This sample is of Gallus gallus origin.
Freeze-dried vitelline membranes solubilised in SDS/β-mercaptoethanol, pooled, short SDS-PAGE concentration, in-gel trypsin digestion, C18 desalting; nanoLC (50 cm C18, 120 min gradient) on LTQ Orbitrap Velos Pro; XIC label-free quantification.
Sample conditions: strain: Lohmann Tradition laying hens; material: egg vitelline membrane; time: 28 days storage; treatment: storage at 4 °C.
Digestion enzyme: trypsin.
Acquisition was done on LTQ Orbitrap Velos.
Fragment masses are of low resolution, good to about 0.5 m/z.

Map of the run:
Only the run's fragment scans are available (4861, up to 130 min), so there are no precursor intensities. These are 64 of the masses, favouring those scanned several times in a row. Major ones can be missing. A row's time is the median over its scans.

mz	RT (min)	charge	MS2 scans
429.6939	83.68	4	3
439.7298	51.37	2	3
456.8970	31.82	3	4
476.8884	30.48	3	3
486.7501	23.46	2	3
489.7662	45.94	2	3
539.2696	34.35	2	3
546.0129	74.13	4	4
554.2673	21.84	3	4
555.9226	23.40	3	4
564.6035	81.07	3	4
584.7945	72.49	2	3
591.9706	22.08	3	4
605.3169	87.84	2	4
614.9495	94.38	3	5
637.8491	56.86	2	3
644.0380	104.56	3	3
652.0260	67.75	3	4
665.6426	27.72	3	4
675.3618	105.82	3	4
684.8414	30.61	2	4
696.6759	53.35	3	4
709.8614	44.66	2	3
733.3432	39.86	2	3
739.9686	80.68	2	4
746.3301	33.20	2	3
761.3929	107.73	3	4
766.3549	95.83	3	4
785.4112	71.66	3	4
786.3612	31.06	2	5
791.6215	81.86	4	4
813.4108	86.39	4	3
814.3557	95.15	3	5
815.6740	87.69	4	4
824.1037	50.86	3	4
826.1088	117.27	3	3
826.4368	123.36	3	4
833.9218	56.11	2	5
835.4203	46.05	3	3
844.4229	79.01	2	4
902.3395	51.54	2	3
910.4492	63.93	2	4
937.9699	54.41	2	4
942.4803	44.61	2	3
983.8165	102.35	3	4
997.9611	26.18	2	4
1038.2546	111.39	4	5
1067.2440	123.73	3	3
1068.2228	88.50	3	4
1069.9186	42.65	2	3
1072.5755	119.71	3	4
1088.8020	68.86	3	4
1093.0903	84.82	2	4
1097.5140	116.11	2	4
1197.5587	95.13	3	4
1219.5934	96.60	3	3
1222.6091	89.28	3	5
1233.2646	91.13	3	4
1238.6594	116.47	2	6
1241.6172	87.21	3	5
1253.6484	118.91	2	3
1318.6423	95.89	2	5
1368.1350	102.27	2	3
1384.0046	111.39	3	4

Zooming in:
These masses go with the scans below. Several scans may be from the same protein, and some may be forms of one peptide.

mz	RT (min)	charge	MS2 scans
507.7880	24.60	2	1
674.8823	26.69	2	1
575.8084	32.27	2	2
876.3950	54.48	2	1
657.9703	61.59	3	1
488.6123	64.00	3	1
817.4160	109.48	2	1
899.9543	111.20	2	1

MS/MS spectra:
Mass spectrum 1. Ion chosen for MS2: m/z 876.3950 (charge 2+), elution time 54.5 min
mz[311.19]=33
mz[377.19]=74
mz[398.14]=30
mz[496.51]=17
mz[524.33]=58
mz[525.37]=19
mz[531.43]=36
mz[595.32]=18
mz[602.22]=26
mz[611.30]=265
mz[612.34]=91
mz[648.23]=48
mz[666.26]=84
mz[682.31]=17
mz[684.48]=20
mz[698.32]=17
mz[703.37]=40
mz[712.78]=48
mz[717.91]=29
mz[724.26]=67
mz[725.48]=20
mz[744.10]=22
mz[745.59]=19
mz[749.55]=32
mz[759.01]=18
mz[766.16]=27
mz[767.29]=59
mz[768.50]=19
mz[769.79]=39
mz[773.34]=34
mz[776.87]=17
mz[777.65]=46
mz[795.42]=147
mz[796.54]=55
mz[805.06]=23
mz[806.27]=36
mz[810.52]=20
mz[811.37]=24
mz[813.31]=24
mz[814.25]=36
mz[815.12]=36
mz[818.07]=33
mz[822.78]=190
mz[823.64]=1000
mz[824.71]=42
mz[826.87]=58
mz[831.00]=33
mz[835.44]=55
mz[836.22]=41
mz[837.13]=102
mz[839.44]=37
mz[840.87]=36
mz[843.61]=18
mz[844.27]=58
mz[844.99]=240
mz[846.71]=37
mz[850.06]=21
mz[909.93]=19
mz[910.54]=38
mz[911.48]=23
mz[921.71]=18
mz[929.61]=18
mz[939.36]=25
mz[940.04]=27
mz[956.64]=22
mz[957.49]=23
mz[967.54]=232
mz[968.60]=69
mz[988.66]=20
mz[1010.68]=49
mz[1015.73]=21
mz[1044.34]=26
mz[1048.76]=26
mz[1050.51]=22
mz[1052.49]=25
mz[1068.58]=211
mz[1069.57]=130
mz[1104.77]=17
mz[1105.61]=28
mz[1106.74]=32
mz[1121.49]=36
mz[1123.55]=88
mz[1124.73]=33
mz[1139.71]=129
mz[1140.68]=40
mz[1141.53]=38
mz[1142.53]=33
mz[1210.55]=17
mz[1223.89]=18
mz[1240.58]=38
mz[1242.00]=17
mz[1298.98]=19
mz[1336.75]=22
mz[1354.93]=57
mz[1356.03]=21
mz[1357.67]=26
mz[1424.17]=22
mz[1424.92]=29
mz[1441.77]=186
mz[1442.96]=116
Proposed peptides:
  YM[Oxidation]SGGTATGDAISFTTR (99%)
Source protein: Cochlin (COCH, O42163)
Labelled peaks: 377.19 = y3 | 524.33 = y4 | 611.30 = y5 | 795.42 = y7 | 910.54 = y8 | 967.54 = y9 | 1068.58 = y10 | 1139.71 = y11 | 1240.58 = y12 | 1441.77 = y15 | 311.19 = b2 | 398.14 = b3 | 957.49 = b10 | 1050.51 = y10-H2O | 1336.75 = y14-H2O | 666.26 = b7-H2O | 767.29 = b8-H2O | 939.36 = b10-H2O | 1123.55 = b12-H2O | 1357.67 = b14-H2O | 525.37 = y4 isotope | 612.34 = y5 isotope | 796.54 = y7 isotope | 911.48 = y8 isotope | 968.60 = y9 isotope | 1069.57 = y10 isotope | 1124.73 = b12-H2O isotope | 1140.68 = y11 isotope | 1442.96 = y15 isotope

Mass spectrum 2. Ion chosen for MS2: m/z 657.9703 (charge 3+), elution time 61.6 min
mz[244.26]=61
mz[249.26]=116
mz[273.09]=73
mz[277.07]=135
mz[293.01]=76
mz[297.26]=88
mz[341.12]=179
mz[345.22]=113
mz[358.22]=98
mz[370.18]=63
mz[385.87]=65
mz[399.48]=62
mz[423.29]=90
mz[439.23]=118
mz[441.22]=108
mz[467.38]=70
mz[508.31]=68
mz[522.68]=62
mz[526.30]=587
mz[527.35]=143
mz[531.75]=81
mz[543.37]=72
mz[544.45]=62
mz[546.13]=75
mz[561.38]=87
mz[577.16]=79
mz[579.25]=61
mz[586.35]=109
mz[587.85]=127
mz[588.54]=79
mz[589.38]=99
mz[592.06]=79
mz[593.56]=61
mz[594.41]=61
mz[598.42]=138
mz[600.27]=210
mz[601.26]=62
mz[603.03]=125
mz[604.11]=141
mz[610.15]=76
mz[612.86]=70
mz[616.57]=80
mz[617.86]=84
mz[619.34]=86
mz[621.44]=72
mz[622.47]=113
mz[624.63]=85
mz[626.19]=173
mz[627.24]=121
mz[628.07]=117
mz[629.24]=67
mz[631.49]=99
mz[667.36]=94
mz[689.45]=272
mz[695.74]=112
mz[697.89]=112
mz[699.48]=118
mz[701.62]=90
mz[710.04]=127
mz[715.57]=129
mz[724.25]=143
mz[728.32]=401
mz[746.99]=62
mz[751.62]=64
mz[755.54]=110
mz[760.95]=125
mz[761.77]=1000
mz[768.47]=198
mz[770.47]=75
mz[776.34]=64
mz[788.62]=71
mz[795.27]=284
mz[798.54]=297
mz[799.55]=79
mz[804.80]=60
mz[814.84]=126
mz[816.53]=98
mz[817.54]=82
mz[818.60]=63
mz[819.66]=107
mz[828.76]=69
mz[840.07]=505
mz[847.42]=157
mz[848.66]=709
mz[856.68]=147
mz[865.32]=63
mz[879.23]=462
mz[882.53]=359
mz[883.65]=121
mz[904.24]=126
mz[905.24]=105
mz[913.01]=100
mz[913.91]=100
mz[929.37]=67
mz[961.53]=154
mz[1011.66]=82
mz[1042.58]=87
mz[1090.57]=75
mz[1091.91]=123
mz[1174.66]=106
Proposed peptides:
  FEGDHIVYENEISYEK (99%)
Source protein: Long intergenic non-protein coding RNA 954 (LINC00954, A0A8V0XAA5)
Labelled peaks: 439.23 = y3 | 526.30 = y4 | 768.47 = y6 | 882.53 = y7 | 1011.66 = y8 | 1174.66 = y9 | 587.85 = y9++ | 848.66 = y14++ | 913.01 = y15++ | 586.35 = b5 | 699.48 = b6 | 798.54 = b7 | 961.53 = b8 | 1090.57 = b9 | 603.03 = b10++ | 667.36 = b11++ | 724.25 = b12++ | 508.31 = y4-H2O | 621.44 = y5-H2O | 249.26 = a2 | 770.47 = a7 | 527.35 = y4 isotope | 799.55 = b7 isotope | 883.65 = y7 isotope

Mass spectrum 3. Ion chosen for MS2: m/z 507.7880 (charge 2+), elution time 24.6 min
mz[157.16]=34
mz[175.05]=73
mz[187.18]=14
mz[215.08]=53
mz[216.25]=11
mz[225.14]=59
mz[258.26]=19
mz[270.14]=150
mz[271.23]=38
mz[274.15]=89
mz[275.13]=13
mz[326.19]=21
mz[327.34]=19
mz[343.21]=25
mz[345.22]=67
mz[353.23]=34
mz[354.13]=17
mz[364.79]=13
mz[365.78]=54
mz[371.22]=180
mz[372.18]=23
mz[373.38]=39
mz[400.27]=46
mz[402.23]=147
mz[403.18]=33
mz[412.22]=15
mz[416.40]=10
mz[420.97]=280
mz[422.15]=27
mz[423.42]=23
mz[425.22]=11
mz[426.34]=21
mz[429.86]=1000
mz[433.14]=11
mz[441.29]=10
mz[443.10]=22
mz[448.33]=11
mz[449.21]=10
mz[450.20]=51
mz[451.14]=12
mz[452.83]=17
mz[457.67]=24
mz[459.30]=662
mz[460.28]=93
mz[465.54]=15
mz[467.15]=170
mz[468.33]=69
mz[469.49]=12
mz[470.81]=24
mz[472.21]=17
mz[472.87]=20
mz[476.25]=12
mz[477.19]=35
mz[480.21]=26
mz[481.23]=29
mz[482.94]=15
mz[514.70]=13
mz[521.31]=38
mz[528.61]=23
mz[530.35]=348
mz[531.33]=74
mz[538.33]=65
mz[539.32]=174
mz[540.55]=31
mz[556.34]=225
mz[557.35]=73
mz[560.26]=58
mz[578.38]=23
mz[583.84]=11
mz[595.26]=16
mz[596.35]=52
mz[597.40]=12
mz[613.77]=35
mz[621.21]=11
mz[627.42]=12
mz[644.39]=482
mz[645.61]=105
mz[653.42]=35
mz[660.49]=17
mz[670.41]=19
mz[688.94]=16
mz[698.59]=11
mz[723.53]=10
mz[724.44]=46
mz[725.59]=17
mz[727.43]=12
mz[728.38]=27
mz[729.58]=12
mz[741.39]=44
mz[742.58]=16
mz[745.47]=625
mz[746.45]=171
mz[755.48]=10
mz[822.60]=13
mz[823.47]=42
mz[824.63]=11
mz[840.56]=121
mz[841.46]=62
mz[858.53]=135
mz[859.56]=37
Proposed peptides:
  GVITNAGGAVR (99%)
Source protein: Cochlin (COCH, O42163)
Labelled peaks: 274.15 = y2 | 345.22 = y3 | 402.23 = y4 | 459.30 = y5 | 530.35 = y6 | 644.39 = y7 | 745.47 = y8 | 858.53 = y9 | 429.86 = y9++ | 270.14 = b3 | 371.22 = b4 | 556.34 = b6 | 741.39 = b9 | 840.56 = b10 | 728.38 = y8-NH3 | 420.97 = y9-H2O++ | 353.23 = b4-H2O | 538.33 = b6-H2O | 539.32 = b6-NH3 | 596.35 = b7-NH3 | 653.42 = b8-NH3 | 724.44 = b9-NH3 | 823.47 = b10-NH3 | 343.21 = a4 | 372.18 = b4 isotope | 403.18 = y4 isotope | 460.28 = y5 isotope | 531.33 = y6 isotope | 557.35 = b6 isotope | 597.40 = b7-NH3 isotope | 725.59 = b9-NH3 isotope | 742.58 = b9 isotope | 746.45 = y8 isotope | 824.63 = b10-NH3 isotope | 859.56 = y9 isotope

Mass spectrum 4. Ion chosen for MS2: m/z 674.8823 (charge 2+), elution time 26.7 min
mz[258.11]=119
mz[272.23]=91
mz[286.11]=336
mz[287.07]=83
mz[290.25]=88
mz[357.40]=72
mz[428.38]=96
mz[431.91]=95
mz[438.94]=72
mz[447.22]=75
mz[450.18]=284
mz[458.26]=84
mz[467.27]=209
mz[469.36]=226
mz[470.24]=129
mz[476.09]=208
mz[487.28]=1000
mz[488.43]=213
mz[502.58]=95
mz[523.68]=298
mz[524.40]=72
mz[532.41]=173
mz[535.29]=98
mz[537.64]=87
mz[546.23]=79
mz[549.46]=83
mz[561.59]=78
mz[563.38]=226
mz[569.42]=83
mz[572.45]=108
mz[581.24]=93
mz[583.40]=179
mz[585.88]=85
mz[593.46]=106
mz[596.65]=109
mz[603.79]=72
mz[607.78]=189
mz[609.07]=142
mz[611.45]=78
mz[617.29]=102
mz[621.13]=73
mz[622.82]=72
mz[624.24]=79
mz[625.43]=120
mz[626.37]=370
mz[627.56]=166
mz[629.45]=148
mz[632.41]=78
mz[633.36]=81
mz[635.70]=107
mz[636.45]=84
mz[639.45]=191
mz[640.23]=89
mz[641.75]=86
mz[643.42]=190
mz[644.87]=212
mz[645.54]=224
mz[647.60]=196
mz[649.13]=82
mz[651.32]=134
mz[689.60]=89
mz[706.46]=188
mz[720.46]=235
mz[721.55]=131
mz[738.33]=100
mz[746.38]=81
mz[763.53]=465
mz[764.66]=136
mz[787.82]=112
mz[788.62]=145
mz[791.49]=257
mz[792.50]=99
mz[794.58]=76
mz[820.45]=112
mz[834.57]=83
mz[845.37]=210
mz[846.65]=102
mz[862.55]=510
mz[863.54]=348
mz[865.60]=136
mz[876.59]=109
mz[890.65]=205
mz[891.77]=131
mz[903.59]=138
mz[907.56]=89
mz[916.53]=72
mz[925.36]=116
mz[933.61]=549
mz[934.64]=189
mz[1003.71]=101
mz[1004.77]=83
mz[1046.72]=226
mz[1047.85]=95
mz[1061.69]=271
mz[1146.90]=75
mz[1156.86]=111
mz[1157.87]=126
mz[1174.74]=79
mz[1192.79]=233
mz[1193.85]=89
Proposed peptides:
  VWIGLHRPAGSR (99%)
Source protein: Ovocleidin-17 (Q9PRS8)
Labelled peaks: 487.28 = y5 | 643.42 = y6 | 447.22 = y8++ | 286.11 = b2 | 569.42 = b5 | 706.46 = b6 | 862.55 = b7 | 1174.74 = b11 | 626.37 = y6-NH3 | 933.61 = y9-NH3 | 258.11 = a2 | 428.38 = a4 | 625.43 = y11++ or y6-H2O | 488.43 = y5 isotope | 627.56 = y6-NH3 isotope | 863.54 = b7 isotope | 934.64 = y9-NH3 isotope

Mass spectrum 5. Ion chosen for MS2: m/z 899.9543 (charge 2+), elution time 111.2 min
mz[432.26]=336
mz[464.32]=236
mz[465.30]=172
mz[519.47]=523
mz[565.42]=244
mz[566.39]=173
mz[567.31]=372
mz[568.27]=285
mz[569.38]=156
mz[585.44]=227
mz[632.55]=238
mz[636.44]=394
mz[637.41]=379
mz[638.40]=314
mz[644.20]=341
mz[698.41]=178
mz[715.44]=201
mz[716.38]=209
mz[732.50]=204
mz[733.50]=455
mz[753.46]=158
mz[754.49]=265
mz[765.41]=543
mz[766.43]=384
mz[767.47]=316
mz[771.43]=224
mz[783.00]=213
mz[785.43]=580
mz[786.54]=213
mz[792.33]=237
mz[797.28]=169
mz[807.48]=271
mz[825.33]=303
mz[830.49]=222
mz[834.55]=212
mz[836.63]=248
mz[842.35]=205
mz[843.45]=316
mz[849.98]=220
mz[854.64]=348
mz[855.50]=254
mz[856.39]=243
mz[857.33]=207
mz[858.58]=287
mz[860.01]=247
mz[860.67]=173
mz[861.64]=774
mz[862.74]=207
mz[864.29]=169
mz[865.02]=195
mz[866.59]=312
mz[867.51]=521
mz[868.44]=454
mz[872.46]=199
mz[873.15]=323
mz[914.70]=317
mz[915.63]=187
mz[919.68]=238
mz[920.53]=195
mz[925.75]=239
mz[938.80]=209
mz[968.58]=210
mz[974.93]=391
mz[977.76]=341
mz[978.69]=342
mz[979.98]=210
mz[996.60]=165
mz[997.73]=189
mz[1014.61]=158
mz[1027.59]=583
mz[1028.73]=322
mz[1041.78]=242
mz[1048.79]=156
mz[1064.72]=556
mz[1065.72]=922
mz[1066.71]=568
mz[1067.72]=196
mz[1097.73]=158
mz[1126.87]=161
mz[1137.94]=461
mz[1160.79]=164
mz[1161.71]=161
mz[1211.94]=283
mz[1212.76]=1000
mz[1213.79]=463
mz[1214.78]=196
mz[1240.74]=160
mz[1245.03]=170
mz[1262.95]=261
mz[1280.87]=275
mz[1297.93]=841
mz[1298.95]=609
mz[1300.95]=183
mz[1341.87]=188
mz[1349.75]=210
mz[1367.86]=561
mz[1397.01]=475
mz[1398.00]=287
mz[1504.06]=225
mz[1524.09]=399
Proposed peptides:
  SFYTYYLQTLSGVTR (99%)
Source protein: Sulfhydryl oxidase 1 (QSOX1, Q8JGM4)
Labelled peaks: 432.26 = y4 | 519.47 = y5 | 632.55 = y6 | 733.50 = y7 | 861.64 = y8 | 974.93 = y9 | 1137.94 = y10 | 1300.95 = y11 | 825.33 = b6 | 938.80 = b7 | 1280.87 = b10 | 1367.86 = b11 | 1524.09 = b13 | 807.48 = b6-H2O | 1349.75 = b11-H2O | 862.74 = y8 isotope

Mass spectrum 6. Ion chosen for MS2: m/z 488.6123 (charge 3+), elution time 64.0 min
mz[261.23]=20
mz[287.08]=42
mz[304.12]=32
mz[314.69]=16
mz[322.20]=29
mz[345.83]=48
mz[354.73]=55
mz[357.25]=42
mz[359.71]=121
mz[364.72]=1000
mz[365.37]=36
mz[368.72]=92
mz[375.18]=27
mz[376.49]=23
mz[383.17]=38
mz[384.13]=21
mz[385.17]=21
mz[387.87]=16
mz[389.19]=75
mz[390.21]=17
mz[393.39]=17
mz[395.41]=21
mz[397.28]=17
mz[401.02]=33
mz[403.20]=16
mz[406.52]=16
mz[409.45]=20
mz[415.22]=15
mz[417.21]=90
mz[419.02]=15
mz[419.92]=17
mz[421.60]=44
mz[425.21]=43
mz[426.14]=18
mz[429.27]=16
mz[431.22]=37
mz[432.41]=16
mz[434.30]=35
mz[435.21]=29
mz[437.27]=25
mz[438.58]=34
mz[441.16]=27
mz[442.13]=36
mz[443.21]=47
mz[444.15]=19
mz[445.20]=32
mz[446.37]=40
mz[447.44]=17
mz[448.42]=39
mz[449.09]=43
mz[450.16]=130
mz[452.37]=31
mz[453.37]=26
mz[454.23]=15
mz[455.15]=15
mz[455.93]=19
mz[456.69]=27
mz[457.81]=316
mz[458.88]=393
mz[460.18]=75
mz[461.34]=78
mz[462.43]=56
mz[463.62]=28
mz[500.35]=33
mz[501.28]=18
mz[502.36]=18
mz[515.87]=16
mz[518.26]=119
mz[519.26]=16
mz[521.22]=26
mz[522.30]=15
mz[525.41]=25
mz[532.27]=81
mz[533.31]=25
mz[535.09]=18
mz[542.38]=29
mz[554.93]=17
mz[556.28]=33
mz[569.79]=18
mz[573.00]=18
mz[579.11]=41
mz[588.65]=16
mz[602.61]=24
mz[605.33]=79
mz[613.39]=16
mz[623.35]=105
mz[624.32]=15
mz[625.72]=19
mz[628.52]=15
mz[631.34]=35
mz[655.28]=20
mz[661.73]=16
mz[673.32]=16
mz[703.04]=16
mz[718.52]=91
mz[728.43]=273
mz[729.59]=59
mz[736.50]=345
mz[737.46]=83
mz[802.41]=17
Proposed peptides:
  THIGITIPIGAEGGK (99%)
Source protein: Long intergenic non-protein coding RNA 954 (LINC00954, A0A8V0XAA5)
Labelled peaks: 461.34 = y5 | 518.26 = y6 | 631.34 = y7 | 728.43 = y8 | 364.72 = y8++ | 623.35 = b6 | 736.50 = b7 | 368.72 = b7++ | 417.21 = b8++ | 443.21 = y5-H2O | 718.52 = b7-H2O | 359.71 = b7-H2O++ | 444.15 = y5-H2O isotope | 519.26 = y6 isotope | 624.32 = b6 isotope | 729.59 = y8 isotope | 737.46 = b7 isotope

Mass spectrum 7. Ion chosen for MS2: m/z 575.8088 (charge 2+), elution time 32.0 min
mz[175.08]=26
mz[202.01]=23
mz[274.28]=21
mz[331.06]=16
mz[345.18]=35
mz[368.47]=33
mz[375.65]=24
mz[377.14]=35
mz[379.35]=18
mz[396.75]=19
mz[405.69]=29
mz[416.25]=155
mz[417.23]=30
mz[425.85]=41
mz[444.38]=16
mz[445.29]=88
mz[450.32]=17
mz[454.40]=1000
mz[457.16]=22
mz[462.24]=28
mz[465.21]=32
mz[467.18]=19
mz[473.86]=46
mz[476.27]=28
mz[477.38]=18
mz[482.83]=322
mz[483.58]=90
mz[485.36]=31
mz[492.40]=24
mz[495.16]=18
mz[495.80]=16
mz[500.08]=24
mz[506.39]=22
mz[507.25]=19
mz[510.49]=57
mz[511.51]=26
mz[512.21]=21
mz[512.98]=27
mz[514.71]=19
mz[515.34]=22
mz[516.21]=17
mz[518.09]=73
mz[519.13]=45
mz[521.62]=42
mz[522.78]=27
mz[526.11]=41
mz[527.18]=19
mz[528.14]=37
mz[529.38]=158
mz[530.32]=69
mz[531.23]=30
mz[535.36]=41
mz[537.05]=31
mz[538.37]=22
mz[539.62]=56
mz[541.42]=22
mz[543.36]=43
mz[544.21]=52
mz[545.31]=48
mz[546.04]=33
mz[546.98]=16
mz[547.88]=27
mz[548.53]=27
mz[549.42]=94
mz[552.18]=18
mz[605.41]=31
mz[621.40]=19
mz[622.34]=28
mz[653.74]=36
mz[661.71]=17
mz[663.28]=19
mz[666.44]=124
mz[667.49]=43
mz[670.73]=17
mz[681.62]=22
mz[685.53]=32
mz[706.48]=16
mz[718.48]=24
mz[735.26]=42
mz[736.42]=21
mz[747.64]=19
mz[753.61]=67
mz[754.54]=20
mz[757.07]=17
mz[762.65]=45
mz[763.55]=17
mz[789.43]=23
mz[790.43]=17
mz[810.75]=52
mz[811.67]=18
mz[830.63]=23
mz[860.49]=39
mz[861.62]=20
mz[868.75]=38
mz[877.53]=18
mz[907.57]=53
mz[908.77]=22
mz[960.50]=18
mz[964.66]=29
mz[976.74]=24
Proposed peptides:
  WGPGSHLAAVR (99%)
Source protein: Ovocleidin-17 (Q9PRS8)
Labelled peaks: 175.08 = y1 | 274.28 = y2 | 345.18 = y3 | 416.25 = y4 | 529.38 = y5 | 666.44 = y6 | 907.57 = y9 | 454.40 = y9++ | 482.83 = y10++ | 485.36 = b5 | 622.34 = b6 | 445.29 = y9-H2O++ | 417.23 = y4 isotope | 530.32 = y5 isotope | 667.49 = y6 isotope

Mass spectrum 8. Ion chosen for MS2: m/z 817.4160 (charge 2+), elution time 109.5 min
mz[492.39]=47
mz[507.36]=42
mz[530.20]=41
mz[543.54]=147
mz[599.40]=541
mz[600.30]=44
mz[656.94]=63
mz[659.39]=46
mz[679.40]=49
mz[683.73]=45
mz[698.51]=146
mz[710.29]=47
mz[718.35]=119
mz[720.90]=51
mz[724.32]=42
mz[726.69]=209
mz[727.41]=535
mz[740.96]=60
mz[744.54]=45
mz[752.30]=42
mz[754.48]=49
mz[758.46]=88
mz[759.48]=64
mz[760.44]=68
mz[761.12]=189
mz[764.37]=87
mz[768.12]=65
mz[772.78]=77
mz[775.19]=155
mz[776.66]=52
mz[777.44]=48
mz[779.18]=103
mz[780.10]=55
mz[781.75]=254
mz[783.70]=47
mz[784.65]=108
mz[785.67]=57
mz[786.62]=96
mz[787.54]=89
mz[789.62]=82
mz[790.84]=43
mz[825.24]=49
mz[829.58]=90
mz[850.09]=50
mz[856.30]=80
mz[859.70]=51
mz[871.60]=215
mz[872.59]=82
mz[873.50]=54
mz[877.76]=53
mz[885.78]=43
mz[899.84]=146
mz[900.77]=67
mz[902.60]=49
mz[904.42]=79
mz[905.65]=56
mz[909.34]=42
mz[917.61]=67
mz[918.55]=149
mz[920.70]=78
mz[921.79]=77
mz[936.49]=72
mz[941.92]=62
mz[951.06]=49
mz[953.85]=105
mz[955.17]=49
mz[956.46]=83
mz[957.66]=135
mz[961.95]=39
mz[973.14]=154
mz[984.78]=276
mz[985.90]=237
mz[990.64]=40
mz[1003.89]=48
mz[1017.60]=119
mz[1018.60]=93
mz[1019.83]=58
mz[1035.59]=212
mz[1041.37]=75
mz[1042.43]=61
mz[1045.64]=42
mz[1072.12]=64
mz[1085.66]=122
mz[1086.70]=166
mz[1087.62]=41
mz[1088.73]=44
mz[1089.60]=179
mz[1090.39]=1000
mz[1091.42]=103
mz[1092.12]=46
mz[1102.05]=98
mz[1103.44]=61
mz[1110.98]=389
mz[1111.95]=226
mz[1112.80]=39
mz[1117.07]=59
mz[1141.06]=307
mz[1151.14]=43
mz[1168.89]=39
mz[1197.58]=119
Proposed peptides:
  EFTGLEQMVPDVIR (90%)
Source protein: Cochlin (COCH, O42163)
Labelled peaks: 599.40 = y5 | 698.51 = y6 | 829.58 = y7 | 957.66 = y8 | 1086.70 = y9 | 936.49 = b8 | 1035.59 = b9 | 659.39 = b6-H2O | 918.55 = b8-H2O | 1017.60 = b9-H2O | 600.30 = y5 isotope | 1018.60 = b9-H2O isotope | 1087.62 = y9 isotope

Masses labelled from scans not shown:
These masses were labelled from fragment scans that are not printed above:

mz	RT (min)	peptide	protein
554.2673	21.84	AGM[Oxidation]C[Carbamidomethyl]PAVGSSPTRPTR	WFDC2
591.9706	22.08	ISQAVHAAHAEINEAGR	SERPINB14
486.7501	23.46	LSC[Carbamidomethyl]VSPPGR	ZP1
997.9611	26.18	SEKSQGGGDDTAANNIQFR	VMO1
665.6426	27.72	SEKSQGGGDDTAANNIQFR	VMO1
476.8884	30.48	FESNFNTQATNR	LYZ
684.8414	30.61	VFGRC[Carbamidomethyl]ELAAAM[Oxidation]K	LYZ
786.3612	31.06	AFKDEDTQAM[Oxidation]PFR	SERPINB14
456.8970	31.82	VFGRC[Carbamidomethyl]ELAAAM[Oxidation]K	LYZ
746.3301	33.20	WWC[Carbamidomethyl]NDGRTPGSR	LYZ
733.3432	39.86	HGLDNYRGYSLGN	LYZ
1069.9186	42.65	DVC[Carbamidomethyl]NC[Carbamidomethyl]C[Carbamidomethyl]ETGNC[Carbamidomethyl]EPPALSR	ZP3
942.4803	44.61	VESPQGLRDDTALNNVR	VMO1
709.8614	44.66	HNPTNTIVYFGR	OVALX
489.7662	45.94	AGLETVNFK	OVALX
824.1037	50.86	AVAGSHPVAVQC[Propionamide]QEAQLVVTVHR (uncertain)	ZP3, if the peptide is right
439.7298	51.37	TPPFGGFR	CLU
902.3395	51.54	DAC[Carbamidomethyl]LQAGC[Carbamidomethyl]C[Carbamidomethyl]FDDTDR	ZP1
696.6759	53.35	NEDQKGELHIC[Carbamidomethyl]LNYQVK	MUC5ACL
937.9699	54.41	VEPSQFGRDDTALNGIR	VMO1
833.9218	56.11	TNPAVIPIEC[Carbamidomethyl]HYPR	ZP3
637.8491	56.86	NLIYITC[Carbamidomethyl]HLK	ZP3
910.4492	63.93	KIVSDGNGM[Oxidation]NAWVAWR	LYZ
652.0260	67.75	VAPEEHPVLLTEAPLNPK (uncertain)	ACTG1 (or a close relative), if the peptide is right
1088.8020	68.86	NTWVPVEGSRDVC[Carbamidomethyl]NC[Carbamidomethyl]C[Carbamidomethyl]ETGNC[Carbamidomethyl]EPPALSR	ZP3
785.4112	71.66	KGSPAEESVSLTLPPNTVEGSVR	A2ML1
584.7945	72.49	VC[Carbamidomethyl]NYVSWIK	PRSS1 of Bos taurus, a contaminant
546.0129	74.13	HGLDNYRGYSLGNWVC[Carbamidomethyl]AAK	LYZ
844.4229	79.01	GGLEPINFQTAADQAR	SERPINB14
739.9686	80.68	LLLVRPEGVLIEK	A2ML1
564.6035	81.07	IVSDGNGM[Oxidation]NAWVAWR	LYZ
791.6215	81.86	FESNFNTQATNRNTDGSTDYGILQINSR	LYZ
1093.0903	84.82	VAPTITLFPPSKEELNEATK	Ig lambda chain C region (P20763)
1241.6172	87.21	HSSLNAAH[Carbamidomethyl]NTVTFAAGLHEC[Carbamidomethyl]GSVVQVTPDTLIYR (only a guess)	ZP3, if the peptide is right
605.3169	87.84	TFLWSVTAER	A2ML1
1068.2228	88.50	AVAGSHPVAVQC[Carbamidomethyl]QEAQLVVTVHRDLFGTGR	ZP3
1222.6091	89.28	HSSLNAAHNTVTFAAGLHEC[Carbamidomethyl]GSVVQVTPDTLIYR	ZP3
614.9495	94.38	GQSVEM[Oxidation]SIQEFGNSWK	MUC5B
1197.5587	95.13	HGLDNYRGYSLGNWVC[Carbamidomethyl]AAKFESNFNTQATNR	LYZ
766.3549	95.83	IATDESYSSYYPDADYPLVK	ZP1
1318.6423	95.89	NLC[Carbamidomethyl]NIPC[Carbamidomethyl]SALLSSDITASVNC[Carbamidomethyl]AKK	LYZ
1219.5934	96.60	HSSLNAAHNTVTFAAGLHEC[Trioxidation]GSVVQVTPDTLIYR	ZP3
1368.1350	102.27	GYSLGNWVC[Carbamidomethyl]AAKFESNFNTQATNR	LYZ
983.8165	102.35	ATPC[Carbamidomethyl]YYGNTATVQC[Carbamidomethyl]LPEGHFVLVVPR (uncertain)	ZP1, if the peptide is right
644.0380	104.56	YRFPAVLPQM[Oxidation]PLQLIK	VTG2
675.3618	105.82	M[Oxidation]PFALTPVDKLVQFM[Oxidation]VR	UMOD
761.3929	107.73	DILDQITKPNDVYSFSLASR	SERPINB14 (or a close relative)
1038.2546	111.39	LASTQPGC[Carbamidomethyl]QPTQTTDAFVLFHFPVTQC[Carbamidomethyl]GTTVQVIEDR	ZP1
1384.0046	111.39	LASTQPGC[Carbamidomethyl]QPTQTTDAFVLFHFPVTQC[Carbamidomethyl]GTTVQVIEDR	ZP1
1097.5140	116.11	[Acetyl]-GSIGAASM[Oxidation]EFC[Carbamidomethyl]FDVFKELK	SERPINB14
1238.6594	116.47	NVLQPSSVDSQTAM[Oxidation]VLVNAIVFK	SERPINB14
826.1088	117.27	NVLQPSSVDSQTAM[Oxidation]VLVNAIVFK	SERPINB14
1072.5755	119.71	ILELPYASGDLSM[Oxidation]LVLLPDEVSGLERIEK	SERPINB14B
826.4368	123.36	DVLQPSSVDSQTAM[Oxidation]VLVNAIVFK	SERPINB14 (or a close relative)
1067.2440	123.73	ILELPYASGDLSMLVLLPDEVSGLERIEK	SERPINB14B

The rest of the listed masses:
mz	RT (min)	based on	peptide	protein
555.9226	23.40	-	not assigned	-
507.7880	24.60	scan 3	GVITNAGGAVR	COCH
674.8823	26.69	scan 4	VWIGLHRPAGSR	Ovocleidin-17 (Q9PRS8)
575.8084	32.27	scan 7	WGPGSHLAAVR	Ovocleidin-17 (Q9PRS8)
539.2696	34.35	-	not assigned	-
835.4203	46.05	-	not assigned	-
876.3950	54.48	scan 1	YM[Oxidation]SGGTATGDAISFTTR	COCH
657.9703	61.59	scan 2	FEGDHIVYENEISYEK	Long intergenic non-protein coding RNA 954 (A0A8V0XAA5)
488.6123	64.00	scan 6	THIGITIPIGAEGGK	Long intergenic non-protein coding RNA 954 (A0A8V0XAA5)
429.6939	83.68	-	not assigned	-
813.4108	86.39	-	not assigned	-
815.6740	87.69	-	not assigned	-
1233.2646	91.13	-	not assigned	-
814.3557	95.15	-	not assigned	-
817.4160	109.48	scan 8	EFTGLEQMVPDVIR	COCH
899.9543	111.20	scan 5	SFYTYYLQTLSGVTR	QSOX1
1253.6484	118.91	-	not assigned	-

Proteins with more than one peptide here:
- Scans 1, 3 and 8: 3 peptides of Cochlin (COCH, O42163). These scans cover residues 77-87, 436-452 and 523-536 of its 547 residues.
- Scans 2 and 6: 2 peptides of Long intergenic non-protein coding RNA 954 (LINC00954, A0A8V0XAA5). These scans cover residues 318-332 and 659-674 of its 911 residues.
- Scans 4 and 7: 2 peptides of Ovocleidin-17 (Q9PRS8). These scans cover residues 36-46 and 75-86 of its 142 residues.